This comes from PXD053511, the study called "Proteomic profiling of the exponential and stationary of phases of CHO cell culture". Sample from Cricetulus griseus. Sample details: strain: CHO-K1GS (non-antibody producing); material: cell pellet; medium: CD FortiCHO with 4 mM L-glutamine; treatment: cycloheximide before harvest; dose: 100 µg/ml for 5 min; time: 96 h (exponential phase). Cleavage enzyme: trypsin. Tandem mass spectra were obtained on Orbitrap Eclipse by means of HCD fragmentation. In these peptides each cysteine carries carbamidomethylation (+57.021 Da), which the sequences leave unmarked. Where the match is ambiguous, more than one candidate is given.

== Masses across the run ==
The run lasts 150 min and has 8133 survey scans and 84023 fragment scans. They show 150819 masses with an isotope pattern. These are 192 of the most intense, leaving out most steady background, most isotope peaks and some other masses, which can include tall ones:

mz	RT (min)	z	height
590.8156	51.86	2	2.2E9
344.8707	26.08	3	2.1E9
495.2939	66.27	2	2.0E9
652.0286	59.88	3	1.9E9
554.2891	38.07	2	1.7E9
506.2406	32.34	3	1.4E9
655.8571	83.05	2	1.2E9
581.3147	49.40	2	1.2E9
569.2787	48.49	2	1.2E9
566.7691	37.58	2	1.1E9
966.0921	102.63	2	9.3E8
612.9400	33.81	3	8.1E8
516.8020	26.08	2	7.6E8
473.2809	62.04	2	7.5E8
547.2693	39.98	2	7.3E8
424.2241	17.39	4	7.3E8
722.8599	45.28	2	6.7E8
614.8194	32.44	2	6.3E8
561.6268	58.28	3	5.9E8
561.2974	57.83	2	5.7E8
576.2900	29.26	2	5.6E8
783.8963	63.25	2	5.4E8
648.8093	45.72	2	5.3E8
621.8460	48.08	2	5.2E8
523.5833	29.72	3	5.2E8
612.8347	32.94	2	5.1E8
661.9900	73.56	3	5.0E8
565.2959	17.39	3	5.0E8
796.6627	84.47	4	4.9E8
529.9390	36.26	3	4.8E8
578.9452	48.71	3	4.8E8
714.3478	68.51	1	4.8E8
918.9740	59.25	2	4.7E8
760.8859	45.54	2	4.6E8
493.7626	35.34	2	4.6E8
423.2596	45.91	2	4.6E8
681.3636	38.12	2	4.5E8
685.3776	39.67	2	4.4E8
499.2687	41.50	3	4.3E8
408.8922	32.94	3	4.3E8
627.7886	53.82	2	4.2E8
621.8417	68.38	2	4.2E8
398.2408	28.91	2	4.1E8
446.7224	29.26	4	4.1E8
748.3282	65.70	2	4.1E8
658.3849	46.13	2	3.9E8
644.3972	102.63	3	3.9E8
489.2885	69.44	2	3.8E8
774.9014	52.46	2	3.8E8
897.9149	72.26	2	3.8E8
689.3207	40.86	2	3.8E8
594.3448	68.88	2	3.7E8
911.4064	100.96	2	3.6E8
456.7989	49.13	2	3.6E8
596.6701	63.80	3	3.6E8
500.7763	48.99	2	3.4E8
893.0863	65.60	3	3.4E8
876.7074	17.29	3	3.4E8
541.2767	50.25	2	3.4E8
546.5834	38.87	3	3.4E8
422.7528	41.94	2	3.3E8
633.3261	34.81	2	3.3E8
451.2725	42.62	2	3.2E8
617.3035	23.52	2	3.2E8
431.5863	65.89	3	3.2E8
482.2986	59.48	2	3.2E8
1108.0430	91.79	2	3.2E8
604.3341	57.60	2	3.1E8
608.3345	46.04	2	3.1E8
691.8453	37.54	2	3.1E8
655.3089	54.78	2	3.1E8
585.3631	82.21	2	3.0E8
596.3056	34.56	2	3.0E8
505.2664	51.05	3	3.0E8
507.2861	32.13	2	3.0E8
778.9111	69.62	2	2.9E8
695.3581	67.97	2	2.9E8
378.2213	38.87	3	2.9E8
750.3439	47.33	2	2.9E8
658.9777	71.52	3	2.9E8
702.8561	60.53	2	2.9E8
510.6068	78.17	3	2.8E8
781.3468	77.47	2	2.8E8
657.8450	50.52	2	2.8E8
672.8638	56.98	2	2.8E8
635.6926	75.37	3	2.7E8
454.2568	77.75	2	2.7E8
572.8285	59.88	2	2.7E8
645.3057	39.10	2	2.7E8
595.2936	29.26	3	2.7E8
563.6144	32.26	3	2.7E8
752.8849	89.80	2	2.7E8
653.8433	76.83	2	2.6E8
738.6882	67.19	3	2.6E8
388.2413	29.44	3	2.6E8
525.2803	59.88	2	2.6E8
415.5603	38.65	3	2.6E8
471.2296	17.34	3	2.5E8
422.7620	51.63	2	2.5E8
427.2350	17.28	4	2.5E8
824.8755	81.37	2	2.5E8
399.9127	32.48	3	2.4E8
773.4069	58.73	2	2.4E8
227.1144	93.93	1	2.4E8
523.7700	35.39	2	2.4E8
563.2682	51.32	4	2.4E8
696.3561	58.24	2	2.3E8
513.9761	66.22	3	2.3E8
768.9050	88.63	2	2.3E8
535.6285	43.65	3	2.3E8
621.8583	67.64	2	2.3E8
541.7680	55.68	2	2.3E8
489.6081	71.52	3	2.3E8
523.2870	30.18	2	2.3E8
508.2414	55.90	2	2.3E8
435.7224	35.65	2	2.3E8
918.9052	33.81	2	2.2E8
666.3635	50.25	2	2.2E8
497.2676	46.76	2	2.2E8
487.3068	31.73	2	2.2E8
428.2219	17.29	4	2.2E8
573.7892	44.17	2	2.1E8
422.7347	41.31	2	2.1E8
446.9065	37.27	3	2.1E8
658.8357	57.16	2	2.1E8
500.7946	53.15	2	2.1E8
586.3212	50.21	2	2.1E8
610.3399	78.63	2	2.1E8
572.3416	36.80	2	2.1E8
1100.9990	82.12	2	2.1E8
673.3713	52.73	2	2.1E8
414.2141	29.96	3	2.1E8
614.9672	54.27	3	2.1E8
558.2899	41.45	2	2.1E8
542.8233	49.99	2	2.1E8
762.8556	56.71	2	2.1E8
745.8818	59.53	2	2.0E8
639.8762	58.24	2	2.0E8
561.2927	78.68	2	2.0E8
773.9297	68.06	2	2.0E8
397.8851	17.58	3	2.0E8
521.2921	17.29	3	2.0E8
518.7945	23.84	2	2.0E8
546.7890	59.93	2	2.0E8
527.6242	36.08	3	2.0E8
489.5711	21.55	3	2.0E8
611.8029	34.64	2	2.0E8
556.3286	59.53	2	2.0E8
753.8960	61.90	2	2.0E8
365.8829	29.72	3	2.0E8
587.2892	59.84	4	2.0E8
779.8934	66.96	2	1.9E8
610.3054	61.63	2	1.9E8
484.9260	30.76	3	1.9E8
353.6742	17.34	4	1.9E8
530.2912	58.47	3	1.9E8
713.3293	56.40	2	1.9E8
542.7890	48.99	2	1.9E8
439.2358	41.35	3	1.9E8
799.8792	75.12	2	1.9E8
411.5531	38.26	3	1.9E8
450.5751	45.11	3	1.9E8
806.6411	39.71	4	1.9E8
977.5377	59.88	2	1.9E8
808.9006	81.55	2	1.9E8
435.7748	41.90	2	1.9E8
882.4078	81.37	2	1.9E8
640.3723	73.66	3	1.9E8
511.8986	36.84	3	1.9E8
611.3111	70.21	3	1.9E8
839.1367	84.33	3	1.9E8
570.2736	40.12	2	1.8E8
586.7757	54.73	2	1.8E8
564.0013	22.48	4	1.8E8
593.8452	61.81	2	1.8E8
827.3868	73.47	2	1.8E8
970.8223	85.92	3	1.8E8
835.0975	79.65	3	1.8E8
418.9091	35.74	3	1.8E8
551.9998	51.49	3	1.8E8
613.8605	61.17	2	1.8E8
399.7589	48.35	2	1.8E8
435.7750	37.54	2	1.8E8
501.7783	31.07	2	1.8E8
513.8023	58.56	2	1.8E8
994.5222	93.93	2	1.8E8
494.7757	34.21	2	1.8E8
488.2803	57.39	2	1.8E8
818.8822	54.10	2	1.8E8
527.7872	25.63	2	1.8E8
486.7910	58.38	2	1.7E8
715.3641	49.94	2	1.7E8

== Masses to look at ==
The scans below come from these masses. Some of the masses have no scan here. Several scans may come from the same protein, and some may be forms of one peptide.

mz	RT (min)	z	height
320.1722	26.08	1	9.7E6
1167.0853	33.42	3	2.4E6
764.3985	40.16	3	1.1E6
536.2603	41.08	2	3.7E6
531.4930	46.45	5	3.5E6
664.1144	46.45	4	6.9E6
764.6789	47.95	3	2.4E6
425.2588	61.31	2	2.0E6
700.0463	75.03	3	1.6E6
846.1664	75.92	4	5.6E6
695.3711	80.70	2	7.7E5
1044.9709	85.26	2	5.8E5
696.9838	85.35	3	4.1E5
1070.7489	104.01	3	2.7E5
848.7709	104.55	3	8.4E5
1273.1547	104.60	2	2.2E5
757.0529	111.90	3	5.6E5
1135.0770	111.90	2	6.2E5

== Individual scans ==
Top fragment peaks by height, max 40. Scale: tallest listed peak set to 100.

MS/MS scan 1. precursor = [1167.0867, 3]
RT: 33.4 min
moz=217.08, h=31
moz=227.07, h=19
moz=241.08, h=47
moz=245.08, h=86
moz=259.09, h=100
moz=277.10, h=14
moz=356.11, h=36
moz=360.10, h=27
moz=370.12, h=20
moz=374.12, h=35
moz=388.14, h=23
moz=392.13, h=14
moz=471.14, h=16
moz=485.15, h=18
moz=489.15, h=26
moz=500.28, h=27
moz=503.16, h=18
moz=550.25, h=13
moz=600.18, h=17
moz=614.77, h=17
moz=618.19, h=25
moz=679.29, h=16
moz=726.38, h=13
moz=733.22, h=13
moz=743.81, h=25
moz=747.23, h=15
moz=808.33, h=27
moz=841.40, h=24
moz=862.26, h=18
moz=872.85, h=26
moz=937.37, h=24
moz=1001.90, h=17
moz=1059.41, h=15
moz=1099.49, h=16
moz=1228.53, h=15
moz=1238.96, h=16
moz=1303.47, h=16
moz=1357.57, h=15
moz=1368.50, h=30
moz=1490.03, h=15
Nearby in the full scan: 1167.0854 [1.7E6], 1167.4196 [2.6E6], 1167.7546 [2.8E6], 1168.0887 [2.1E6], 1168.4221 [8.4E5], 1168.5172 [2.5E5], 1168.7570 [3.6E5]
Top candidate: KKNEPEDEEEEEEEEEDEDDEEEDEDEE
Confidence: very strong
Could also be: none close
Source protein: High mobility group protein B2 (Hmgb2, A0A8C2QD03)
Interpreted peaks: 259.09 is y2-H2O, 245.08 is int(ED), 374.12 is y3-H2O, 217.08 is int(ED-CO), 500.28 is b4, 808.33 is b13 2+, 360.10 is int(DED), 489.15 is int(EDED), 872.85 is b14 2+, 743.81 is b12 2+, 618.19 is y5-H2O, 841.40 is b7, 937.37 is b15 2+, 388.14 is int(EEE), 370.12 is int(EEE-H2O), 227.07 is int(ED-H2O), 503.16 is y4-H2O, 614.77 is b10 2+, 1001.90 is b16 2+, 679.29 is b11 2+, 1238.96 is b20 2+, 1099.49 is b9, 1303.47 is b21 2+, 747.23 is y6-H2O, 1228.53 is b10, 1059.41 is b17 2+, 1357.57 is b11, 1490.03 is b24 2+, 392.13 is y3, 277.10 is y2, 550.25 is b9 2+, 726.38 is b6

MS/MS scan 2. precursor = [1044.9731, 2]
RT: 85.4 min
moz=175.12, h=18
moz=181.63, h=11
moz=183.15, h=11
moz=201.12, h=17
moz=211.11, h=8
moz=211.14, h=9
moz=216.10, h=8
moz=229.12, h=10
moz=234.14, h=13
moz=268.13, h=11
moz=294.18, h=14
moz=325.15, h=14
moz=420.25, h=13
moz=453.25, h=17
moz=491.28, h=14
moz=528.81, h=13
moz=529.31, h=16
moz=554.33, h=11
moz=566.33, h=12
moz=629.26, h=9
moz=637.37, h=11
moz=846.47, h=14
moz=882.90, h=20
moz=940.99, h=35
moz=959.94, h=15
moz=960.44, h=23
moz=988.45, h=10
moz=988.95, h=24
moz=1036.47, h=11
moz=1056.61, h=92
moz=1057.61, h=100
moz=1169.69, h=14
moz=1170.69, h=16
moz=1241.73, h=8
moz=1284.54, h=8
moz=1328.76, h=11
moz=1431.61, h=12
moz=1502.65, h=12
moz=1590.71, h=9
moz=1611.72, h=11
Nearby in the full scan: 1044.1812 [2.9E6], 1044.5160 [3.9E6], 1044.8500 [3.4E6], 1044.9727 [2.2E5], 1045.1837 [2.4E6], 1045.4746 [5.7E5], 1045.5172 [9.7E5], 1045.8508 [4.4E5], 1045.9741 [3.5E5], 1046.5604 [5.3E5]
Top candidate: [+42.0106]-AGPGPGPGDQDEHYDFLFK
Confidence: strong
Could also be: none close
Source protein: Ras-related protein Rab-43 (Rab43, A0A3L7H955)
Interpreted peaks: 988.95 is y18 2+ isotope, 960.44 is y17 2+ isotope, 882.90 is y15 2+, 959.94 is y17 2+, 294.18 is y2, 325.15 is b4, 268.13 is b3, 554.33 is y4, 988.45 is y18 2+, 629.26 is b13 2+
Likely interfering peptide: EVEGMTPEHCIFASNTSALPINQIASVSK, charge 3, m/z 1044.18; its peaks: 229.12 is b2, 234.14 is y2, 420.25 is y4, 491.28 is y5, 846.47 is y8, 1056.61 is y10, 1169.69 is y11

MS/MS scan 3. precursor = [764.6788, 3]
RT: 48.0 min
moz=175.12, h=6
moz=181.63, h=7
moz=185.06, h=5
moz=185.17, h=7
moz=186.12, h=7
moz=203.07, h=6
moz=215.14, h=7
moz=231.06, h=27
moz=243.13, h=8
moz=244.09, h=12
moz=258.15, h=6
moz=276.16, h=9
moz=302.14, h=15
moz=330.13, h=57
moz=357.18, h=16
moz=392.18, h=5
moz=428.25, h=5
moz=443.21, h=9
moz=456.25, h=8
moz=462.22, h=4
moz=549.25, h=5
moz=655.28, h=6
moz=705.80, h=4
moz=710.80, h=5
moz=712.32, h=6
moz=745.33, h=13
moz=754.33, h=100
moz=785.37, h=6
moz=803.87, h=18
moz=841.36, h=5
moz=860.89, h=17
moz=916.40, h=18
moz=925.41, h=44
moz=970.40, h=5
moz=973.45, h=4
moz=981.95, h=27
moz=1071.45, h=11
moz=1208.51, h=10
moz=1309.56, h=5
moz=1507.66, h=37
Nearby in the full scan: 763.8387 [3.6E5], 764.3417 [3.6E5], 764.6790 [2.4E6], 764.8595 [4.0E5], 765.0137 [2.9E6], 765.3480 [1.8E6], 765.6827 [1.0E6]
Top candidate: DDVIENVPTTHTEEYSGEEK
Confidence: very strong
Could also be: none close
Source protein: Protein arginine N-methyltransferase 5 (Prmt5, A0A8C2M5Z9)
Interpreted peaks: 754.33 is y13 2+, 330.13 is b3, 925.41 is y16 2+, 1507.66 is y13, 231.06 is b2, 981.95 is y17 2+, 916.40 is y16-H2O 2+, 803.87 is y14 2+, 860.89 is y15 2+, 357.18 is int(IEN), 302.14 is a3, 745.33 is y13-H2O 2+, 244.09 is int(EN), 1071.45 is y9, 1208.51 is y10, 276.16 is y2, 443.21 is b4, 456.25 is int(VIEN), 243.13 is int(IE), 215.14 is int(IE-CO), 258.15 is y2-H2O, 785.37 is b7, 655.28 is y11 2+, 203.07 is a2, 712.32 is y6, 549.25 is y5, 970.40 is y8, 841.36 is y7, 1309.56 is y11, 705.80 is y12 2+, 973.45 is y17-NH3 2+, 462.22 is y4

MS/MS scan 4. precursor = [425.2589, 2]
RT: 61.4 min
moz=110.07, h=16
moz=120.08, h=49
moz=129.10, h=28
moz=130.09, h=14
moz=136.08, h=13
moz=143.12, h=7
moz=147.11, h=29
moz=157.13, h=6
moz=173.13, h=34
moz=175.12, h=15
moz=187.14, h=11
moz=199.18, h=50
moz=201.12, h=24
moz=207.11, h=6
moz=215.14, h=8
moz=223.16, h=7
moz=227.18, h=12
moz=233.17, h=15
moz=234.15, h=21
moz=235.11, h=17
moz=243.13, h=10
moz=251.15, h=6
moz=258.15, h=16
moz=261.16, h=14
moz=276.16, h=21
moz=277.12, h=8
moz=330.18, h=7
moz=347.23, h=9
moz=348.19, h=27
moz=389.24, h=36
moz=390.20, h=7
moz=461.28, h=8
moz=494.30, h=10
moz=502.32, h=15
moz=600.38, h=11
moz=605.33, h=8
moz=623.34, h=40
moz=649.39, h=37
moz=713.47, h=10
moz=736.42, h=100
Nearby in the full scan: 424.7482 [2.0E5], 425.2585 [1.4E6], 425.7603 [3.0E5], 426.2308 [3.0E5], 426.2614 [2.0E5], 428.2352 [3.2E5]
Top candidate: ISFILEK
Confidence: very strong
Could also be: none close
Source protein: Cell division cycle associated 5 (Cdca5, G3IJ22)
Interpreted peaks: 736.42 is y6, 199.18 is int(IL-CO), 120.08 is Imm-F, 649.39 is y5, 389.24 is y3, 173.13 is a2, 147.11 is y1, 129.10 is y1-H2O, 348.19 is b3, 201.12 is b2, 276.16 is y2, 235.11 is int(SF), 258.15 is y2-H2O, 502.32 is y4, 233.17 is int(FI-CO), 130.09 is y1-NH3, 261.16 is int(FI), 227.18 is int(IL), 243.13 is int(LE), 215.14 is int(LE-CO), 461.28 is b4, 330.18 is b3-H2O, 207.11 is int(SF-CO)

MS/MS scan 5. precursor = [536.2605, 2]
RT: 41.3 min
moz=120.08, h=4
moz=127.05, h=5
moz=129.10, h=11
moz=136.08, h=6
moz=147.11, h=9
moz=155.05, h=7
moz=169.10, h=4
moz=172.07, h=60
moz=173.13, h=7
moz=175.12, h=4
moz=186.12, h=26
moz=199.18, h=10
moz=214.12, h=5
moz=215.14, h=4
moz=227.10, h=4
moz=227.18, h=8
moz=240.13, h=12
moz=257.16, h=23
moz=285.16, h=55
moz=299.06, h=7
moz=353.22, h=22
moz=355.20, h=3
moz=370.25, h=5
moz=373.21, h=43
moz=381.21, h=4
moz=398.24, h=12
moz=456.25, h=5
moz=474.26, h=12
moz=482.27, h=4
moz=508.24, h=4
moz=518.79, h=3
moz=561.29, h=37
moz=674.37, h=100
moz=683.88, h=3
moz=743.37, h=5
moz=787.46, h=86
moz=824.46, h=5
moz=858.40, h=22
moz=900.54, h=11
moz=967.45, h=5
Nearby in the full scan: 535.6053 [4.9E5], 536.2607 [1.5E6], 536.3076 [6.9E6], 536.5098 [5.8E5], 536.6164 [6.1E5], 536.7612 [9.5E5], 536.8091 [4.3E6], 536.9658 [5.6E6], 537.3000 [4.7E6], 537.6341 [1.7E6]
Top candidate: NVDFNYATK
Confidence: strong
Could also be: none close
Source protein: Ataxin 2-like (A0A8C2MF05)
Interpreted peaks: 186.12 is a2, 858.40 is y7, 129.10 is y1-H2O, 147.11 is y1, 136.08 is Imm-Y, 743.37 is y6, 214.12 is b2, 120.08 is Imm-F
Likely interfering peptide: GNIIISTPEK, charge 2, m/z 536.31; its peaks: 172.07 is b2, 285.16 is b3, 373.21 is y3, 398.24 is b4, 474.26 is y4, 561.29 is y5, 674.37 is y6, 787.46 is y7, 900.54 is y8

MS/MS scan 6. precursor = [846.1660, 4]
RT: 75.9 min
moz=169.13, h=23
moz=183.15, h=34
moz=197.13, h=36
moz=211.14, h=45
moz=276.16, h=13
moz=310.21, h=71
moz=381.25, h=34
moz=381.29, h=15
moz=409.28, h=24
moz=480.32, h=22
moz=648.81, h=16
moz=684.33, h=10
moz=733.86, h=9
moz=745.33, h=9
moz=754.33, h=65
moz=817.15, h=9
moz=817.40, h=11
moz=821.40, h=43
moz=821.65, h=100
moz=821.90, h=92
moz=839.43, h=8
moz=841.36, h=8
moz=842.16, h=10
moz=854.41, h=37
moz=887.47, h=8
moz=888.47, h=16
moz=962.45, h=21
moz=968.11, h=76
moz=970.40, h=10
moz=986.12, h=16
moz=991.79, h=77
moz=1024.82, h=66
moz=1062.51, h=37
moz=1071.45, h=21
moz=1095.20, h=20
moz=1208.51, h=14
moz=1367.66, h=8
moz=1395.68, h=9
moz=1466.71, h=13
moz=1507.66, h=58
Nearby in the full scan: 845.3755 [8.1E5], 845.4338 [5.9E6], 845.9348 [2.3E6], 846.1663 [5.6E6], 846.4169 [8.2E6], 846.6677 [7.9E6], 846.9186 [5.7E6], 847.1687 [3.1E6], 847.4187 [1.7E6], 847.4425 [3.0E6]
Compared with scan 3, this peptide measures about 1089.62 Da heavier. Recurring here: scan 3's y2, y7, y8, y9, y10, y13 and y13 2+.
Top candidate: VPLVAPEDLRDDVIENVPTTHTEEYSGEEK
Confidence: strong
Could also be: none close
Source protein: Protein arginine N-methyltransferase 5 (Prmt5, A0A8C2M5Z9)
Interpreted peaks: 821.65 is y29 4+ isotope, 821.90 is y29 4+ 2nd isotope, 991.79 is y26 3+, 968.11 is y25 3+, 310.21 is b3, 1024.82 is y27 3+, 754.33 is y13 2+, 1507.66 is y13, 211.14 is int(PL), 821.40 is y29 4+, 1062.51 is y28 3+, 854.41 is y22 3+, 197.13 is b2, 381.25 is int(PLVA), 183.15 is int(PL-CO), 409.28 is b4, 169.13 is a2, 480.32 is b5, 1071.45 is y9, 888.47 is b16 2+, 381.29 is a4, 1208.51 is y10, 276.16 is y2, 970.40 is y8, 745.33 is y13-H2O 2+, 841.36 is y7

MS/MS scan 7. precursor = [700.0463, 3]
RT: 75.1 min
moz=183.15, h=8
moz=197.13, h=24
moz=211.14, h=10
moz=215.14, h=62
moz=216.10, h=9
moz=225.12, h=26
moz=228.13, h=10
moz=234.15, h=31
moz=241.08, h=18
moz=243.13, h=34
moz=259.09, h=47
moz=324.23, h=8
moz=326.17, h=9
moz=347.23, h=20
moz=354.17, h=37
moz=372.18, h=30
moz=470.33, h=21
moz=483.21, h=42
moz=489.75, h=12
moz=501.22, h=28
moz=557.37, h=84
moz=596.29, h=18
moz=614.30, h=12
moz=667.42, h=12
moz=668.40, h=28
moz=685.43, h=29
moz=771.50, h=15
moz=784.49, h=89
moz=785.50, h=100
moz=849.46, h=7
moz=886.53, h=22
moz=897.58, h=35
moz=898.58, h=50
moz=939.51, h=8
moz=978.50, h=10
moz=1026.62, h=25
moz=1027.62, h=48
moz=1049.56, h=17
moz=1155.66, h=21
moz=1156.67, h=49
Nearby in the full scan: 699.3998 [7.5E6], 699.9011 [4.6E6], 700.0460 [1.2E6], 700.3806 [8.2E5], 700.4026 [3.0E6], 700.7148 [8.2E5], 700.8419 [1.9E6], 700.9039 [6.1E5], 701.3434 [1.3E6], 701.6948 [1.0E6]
Top candidate: SQVVHVAQEAYDSTLPLIK
Confidence: strong
Could also be: none close
Source protein: Serine/threonine-protein kinase MRCK beta (Cdc42bpb, A0A9J7JRI3)
Interpreted peaks: 886.53 is y8, 470.33 is y4, 1049.56 is precursor 2+, 771.50 is y7, 489.75 is b9 2+, 978.50 is b9, 216.10 is b2, 849.46 is b8

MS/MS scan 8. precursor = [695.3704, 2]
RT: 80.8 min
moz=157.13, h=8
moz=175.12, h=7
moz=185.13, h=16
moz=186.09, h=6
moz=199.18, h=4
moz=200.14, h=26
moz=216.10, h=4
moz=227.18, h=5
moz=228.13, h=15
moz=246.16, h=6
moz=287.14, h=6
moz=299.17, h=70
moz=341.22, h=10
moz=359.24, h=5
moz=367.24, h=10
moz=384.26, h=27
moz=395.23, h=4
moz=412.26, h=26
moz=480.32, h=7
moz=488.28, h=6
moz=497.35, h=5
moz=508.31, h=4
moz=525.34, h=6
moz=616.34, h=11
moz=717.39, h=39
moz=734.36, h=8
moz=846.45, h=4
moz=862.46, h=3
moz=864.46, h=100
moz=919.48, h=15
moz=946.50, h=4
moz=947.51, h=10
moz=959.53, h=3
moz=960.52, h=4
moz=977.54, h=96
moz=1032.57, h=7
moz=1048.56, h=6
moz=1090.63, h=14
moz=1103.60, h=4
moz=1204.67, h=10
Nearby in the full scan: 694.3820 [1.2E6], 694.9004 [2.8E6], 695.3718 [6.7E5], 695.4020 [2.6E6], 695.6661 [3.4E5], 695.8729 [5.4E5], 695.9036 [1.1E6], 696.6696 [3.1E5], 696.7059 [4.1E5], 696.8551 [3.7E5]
Top candidate: TNAALGFAQMLPR
Confidence: strong
Could also be: none close
Source protein: Mitochondrial inner membrane m-AAA protease component paraplegin (Spg7, G3GRR9)
Interpreted peaks: 919.48 is y8, 175.12 is y1, 1032.57 is y9, 287.14 is b3, 216.10 is b2, 1103.60 is y10, 862.46 is y7
Likely interfering peptide: LANILFTQELAR, charge 2, m/z 694.90; its peaks: 185.13 is b2, 246.16 is y2, 299.17 is b3, 359.24 is y3, 412.26 is b4, 488.28 is y4, 525.34 is b5, 616.34 is y5, 717.39 is y6, 864.46 is y7, 977.54 is y8, 1090.63 is y9, 1204.67 is y10

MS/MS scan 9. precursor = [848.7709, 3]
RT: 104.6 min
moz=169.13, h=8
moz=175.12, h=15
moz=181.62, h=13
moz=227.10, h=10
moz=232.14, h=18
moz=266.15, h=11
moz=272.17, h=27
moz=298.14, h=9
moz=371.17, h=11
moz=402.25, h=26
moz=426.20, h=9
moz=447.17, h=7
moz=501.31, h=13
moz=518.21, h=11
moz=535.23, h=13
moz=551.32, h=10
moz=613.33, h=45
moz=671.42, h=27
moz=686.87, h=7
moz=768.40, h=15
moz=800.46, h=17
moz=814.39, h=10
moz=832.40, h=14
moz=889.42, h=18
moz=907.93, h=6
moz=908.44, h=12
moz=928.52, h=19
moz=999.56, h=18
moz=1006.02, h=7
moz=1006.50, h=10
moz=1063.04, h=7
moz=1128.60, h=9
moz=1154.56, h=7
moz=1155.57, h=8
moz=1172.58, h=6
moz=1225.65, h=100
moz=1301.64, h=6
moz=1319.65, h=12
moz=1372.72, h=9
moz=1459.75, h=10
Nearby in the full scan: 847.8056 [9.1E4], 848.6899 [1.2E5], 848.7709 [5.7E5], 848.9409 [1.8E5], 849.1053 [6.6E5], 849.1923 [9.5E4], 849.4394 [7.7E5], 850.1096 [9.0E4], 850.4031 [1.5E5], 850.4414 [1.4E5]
Top candidate: QFGMAPSIGPVSFPEAQEGLVGIGR
Confidence: very strong
Could also be: none close
Source protein: Mitochondrial inner membrane m-AAA protease component paraplegin (Spg7, G3GRR9)
Interpreted peaks: 1225.65 is y12, 613.33 is y12 2+, 671.42 is y7, 402.25 is y4, 928.52 is y9, 889.42 is b9, 999.56 is y10, 232.14 is y2, 800.46 is y8, 175.12 is y1, 832.40 is b8, 535.23 is b5, 501.31 is y5, 1319.65 is b13, 518.21 is b5-NH3, 814.39 is b8-H2O, 227.10 is int(PE), 551.32 is int(PSIGPV), 1459.75 is y14, 298.14 is int(PEA), 1372.72 is y13, 1128.60 is y11, 426.20 is int(PEAQ), 1155.57 is b12-H2O isotope, 686.87 is y13 2+, 447.17 is b4-NH3, 1154.56 is b12-H2O, 1172.58 is b12, 1301.64 is b13-H2O

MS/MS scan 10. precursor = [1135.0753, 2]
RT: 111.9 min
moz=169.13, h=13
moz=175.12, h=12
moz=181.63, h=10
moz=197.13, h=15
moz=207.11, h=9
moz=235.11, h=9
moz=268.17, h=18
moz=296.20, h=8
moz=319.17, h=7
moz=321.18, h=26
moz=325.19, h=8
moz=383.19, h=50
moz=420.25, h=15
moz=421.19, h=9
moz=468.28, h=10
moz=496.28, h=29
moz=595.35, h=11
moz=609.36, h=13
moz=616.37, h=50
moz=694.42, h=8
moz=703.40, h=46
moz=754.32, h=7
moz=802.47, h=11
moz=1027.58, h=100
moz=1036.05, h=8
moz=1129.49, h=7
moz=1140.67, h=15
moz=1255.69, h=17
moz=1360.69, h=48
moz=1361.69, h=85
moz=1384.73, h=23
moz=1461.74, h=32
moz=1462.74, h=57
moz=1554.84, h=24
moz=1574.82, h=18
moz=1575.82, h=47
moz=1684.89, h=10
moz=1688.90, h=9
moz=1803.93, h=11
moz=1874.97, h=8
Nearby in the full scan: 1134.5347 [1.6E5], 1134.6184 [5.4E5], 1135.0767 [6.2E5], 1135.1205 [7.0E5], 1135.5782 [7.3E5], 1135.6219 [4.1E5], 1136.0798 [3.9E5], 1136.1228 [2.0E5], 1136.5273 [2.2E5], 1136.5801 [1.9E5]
Top candidate: SFFGFEGLEDLPQVSPVVSSK
Confidence: very strong
Could also be: none close
Source protein: Cell division cycle associated 5 (Cdca5, G3IJ22)
Interpreted peaks: 1027.58 is y10, 616.37 is y6, 703.40 is y7, 321.18 is y3, 1554.84 is y15, 1384.73 is y13, 1255.69 is y12, 1140.67 is y11, 197.13 is int(PV), 420.25 is y4, 169.13 is int(PV-CO), 802.47 is y8, 235.11 is b2, 207.11 is a2, 421.19 is b4-H2O, 325.19 is int(PQV), 1129.49 is b10, 754.32 is b7-H2O
Likely interfering peptide: VVPVADIITPNQFEAELLSGR, charge 2, m/z 1134.62; its peaks: 175.12 is y1, 296.20 is b3, 319.17 is y3, 694.42 is b7, 1360.69 is y12, 1461.74 is y13, 1574.82 is y14

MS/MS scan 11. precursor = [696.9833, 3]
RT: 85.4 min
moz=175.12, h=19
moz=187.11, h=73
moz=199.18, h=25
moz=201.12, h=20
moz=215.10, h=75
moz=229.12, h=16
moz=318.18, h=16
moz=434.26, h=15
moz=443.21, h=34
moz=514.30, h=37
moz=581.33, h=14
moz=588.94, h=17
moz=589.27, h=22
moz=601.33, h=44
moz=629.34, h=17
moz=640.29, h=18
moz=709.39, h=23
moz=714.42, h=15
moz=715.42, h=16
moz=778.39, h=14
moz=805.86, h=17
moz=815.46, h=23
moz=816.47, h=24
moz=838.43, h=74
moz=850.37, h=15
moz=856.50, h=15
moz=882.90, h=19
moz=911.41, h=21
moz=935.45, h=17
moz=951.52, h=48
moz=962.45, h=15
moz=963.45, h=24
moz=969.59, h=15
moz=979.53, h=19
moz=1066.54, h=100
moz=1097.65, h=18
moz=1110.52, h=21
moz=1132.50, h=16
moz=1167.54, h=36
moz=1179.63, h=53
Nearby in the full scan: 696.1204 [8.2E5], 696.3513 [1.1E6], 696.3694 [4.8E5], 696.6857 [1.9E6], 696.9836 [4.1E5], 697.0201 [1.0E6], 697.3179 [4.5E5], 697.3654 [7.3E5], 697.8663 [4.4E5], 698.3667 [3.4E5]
Top candidate: [+42.0106]-AGPGPGPGDQDEHYDFLFK
Confidence: weak
Could also be: none close
Source protein: Ras-related protein Rab-43 (Rab43, A0A3L7H955), if the peptide is right
Interpreted peaks: 911.41 is y16 2+, 882.90 is y15 2+, 640.29 is y17 3+, 805.86 is y13 2+
Likely interfering peptide: DKPTYDEIFYTLSPVNGK, charge 3, m/z 696.35; its peaks: 318.18 is y3, 514.30 is y5, 601.33 is y6, 714.42 is y7, 815.46 is y8, 962.45 is b8

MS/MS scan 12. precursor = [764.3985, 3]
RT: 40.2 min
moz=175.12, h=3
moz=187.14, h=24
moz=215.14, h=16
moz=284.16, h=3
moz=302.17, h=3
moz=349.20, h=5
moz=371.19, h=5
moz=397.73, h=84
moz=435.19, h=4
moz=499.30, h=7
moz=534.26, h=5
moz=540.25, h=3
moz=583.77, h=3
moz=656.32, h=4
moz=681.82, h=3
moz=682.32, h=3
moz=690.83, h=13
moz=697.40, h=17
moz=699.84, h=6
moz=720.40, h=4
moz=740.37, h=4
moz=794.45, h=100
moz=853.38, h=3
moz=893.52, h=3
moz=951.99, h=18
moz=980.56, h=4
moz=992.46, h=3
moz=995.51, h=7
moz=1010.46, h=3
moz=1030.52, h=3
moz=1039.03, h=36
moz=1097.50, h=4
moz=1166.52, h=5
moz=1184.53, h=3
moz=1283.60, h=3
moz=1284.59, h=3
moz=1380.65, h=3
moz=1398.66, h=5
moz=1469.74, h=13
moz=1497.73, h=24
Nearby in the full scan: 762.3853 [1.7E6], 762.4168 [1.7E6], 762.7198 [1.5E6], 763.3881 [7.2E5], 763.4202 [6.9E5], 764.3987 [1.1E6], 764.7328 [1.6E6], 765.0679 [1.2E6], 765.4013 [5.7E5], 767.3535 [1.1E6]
Top candidate: TLSSPNNRPSGEASVPPTPAVGR
Confidence: strong
Could also be: none close
Source protein: Ataxin 2-like (A0A8C2MF05)
Interpreted peaks: 794.45 is y8, 397.73 is y8 2+, 1039.03 is y21 2+, 187.14 is a2, 1497.73 is b15, 951.99 is y19 2+, 697.40 is y7, 215.14 is b2, 690.83 is b14-H2O 2+, 1469.74 is a15, 499.30 is y5, 995.51 is y20 2+, 699.84 is b14 2+, 371.19 is b4-H2O, 349.20 is y7 2+, 1398.66 is b14, 740.37 is b15-H2O 2+, 980.56 is y10, 656.32 is b13 2+, 1380.65 is b14-H2O, 893.52 is y9, 1030.52 is b21 2+, 175.12 is y1, 302.17 is b3, 284.16 is b3-H2O

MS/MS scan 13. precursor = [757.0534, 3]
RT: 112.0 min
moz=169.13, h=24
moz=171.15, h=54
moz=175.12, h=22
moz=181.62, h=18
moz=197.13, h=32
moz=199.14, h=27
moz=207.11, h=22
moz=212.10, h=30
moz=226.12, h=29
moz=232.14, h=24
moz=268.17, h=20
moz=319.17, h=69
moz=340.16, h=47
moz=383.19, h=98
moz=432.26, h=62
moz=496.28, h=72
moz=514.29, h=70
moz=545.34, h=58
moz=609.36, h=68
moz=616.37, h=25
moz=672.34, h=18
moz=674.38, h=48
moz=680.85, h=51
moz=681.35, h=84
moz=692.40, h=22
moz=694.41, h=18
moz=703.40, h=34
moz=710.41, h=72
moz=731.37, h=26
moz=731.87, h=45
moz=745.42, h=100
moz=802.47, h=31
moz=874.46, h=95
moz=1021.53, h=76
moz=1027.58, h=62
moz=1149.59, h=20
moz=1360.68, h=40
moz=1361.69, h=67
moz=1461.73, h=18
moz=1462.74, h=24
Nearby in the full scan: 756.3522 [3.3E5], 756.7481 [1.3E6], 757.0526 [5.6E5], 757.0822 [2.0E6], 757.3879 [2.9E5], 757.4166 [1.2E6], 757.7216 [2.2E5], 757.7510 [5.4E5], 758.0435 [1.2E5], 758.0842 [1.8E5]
Same neutral mass as scan 10, at another charge and at about the same time. The peaks in common include scan 10's y6, y7, y8 and y10.
Top candidate: SFFGFEGLEDLPQVSPVVSSK
Confidence: weak
Could also be: none close
Source protein: Cell division cycle associated 5 (Cdca5, G3IJ22), if the peptide is right
Interpreted peaks: 514.29 is y10 2+, 1027.58 is y10, 703.40 is y7, 802.47 is y8, 616.37 is y6, 207.11 is a2
Likely interfering peptide: VVPVADIITPNQFEAELLSGR, charge 3, m/z 756.75; its peaks: 175.12 is y1, 199.14 is b2, 232.14 is y2, 319.17 is y3, 432.26 is y4, 545.34 is y5, 674.38 is y6, 694.41 is b7, 745.42 is y7, 874.46 is y8, 1021.53 is y9, 1149.59 is y10, 1360.68 is y12, 1461.73 is y13

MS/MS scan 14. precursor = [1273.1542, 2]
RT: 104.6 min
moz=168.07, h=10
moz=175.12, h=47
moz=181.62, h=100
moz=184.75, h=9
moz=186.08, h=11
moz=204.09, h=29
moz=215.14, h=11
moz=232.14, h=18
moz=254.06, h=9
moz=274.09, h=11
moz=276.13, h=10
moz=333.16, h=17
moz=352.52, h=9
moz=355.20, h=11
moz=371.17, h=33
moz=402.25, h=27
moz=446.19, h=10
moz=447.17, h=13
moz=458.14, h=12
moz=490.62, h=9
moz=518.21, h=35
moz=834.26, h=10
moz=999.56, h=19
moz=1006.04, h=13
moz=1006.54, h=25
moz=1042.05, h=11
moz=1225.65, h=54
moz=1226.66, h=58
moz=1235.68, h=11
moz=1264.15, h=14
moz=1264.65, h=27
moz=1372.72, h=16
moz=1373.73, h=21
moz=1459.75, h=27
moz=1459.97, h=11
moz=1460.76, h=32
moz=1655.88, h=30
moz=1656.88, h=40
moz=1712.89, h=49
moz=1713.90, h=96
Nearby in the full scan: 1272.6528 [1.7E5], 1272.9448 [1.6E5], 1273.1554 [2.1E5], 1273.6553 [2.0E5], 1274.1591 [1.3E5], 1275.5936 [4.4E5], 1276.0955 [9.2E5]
Top candidate: QFGMAPSIGPVSFPEAQEGLVGIGR via the M+1 peak
Confidence: strong
Could also be: none close
Source protein: Mitochondrial inner membrane m-AAA protease component paraplegin (Spg7, G3GRR9)
Interpreted peaks: 1713.90 is y17 isotope, 1226.66 is y12 isotope, 1225.65 is y12, 1712.89 is y17, 175.12 is y1, 1656.88 is y16 isotope, 518.21 is b5-NH3, 1460.76 is y14 isotope, 1655.88 is y16, 402.25 is y4, 1459.75 is y14, 1373.73 is y13 isotope, 999.56 is y10, 232.14 is y2, 333.16 is b3, 1372.72 is y13, 447.17 is b4-NH3, 355.20 is int(PSIG), 276.13 is b2, 446.19 is b4-H2O

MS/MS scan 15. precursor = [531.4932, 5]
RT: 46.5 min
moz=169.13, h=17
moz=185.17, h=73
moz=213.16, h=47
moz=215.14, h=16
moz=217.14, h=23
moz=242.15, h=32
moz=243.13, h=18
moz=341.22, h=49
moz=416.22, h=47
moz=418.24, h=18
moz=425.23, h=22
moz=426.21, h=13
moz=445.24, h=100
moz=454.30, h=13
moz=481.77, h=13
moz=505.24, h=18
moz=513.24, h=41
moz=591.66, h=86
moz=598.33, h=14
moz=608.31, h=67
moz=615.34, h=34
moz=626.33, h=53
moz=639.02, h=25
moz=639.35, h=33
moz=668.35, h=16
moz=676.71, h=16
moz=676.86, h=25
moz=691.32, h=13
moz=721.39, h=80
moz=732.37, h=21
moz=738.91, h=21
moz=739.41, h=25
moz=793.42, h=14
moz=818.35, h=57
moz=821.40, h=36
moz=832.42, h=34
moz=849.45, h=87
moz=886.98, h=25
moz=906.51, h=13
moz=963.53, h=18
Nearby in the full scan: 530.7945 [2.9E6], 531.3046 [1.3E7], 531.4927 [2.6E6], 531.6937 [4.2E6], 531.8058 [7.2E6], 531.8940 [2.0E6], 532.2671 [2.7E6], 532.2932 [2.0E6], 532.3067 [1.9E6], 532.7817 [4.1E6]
Top candidate: RGPDSILAAPAQHQERPGAVAIGSVR
Confidence: strong
Could also be: none close
Source protein: Ataxin 2-like (A0A8C2MF05)
Interpreted peaks: 591.66 is y17 3+, 626.33 is b6, 513.24 is b5, 615.34 is y18 3+, 639.35 is y19 3+ isotope, 242.15 is int(AVA), 886.98 is y17 2+, 739.41 is b7, 639.02 is y19 3+, 738.91 is y14 2+, 418.24 is y4, 676.71 is y20 3+, 598.33 is a6, 793.42 is b8-NH3, 691.32 is int(PAQHQE), 426.21 is b4
Likely interfering peptide: VLQLYPSNK, charge 2, m/z 531.30; its peaks: 213.16 is b2, 341.22 is b3, 445.24 is y4, 454.30 is b4, 608.31 is y5, 721.39 is y6, 849.45 is y7

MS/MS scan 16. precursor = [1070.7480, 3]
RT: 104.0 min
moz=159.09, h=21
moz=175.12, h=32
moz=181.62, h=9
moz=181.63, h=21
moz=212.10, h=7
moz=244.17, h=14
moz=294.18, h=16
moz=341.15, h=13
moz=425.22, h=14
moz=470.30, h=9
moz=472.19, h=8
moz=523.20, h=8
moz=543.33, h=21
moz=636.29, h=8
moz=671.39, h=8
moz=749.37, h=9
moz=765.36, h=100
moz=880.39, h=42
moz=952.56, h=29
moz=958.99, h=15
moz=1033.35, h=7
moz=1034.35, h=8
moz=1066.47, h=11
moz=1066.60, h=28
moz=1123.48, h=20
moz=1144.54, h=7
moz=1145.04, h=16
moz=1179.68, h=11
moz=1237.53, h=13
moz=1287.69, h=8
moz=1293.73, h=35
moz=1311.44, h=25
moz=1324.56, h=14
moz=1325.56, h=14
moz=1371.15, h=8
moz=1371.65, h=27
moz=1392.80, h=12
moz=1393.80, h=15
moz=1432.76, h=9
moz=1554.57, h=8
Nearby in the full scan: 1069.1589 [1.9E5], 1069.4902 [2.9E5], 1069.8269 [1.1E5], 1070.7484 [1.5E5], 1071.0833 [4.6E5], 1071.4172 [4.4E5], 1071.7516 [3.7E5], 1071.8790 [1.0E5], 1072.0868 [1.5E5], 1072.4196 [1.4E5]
Top candidate: WEGGDGNSDDYDLESDMSNGWDPNEMFK
Confidence: strong
Could also be: none close
Source protein: Ataxin 2-like (A0A8C2MF05)
Interpreted peaks: 765.36 is y6, 880.39 is y7, 1311.44 is b12, 159.09 is Imm-W, 1123.48 is y9, 294.18 is y2, 1325.56 is y11 isotope, 425.22 is y3, 1324.56 is y11, 1237.53 is y10, 341.15 is int(PNE), 1066.47 is y8, 472.19 is int(PNEM), 1034.35 is b10 isotope, 1033.35 is b10, 212.10 is int(PN)
Likely interfering peptide: TYEELLVNLNPIAQPLASR, charge 2, m/z 1071.09; its peaks: 175.12 is y1, 523.20 is b4, 543.33 is y5, 636.29 is b5, 671.39 is y6, 749.37 is b6, 952.56 is y9, 1066.60 is y10, 1179.68 is y11, 1293.73 is y12, 1392.80 is y13

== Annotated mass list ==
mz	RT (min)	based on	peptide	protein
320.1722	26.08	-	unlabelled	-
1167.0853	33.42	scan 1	KKNEPEDEEEEEEEEEDEDDEEEDEDEE	Hmgb2
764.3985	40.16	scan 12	TLSSPNNRPSGEASVPPTPAVGR	Ataxin 2-like (A0A8C2MF05)
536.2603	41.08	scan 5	NVDFNYATK	Ataxin 2-like (A0A8C2MF05)
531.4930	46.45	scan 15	RGPDSILAAPAQHQERPGAVAIGSVR	Ataxin 2-like (A0A8C2MF05)
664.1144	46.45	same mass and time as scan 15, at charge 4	RGPDSILAAPAQHQERPGAVAIGSVR	Ataxin 2-like (A0A8C2MF05)
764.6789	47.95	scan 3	DDVIENVPTTHTEEYSGEEK	Prmt5
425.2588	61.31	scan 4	ISFILEK	Cdca5
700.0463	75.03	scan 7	SQVVHVAQEAYDSTLPLIK	Cdc42bpb
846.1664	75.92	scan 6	VPLVAPEDLRDDVIENVPTTHTEEYSGEEK	Prmt5
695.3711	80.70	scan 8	TNAALGFAQMLPR	Spg7
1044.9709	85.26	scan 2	[+42.0106]-AGPGPGPGDQDEHYDFLFK	Rab43
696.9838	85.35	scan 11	[+42.0106]-AGPGPGPGDQDEHYDFLFK (uncertain)	Rab43, if the peptide is right
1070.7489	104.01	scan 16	WEGGDGNSDDYDLESDMSNGWDPNEMFK	Ataxin 2-like (A0A8C2MF05)
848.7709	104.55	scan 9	QFGMAPSIGPVSFPEAQEGLVGIGR	Spg7
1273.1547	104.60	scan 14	QFGMAPSIGPVSFPEAQEGLVGIGR via the M+1 peak	Spg7
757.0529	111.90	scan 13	SFFGFEGLEDLPQVSPVVSSK (uncertain)	Cdca5, if the peptide is right
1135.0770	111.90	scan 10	SFFGFEGLEDLPQVSPVVSSK	Cdca5

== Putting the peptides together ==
- Scans 3 and 6: 2 peptides of Protein arginine N-methyltransferase 5 (Prmt5, A0A8C2M5Z9). These scans cover residues 155-184 of its 637 residues.
- Scans 4 and 10: 2 peptides of Cell division cycle associated 5 (Cdca5, G3IJ22). These scans cover residues 81-87 and 164-184 of its 248 residues. Scan 13 may belong here too.
- Scans 5, 12, 15 and 16: 4 peptides of Ataxin 2-like (A0A8C2MF05). These scans cover residues 73-98, 195-203, 229-256 and 419-441 of its 1078 residues.
- Scans 8, 9 and 14: 2 peptides of Mitochondrial inner membrane m-AAA protease component paraplegin (Spg7, G3GRR9). These scans cover residues 600-612 and 664-688 of its 781 residues.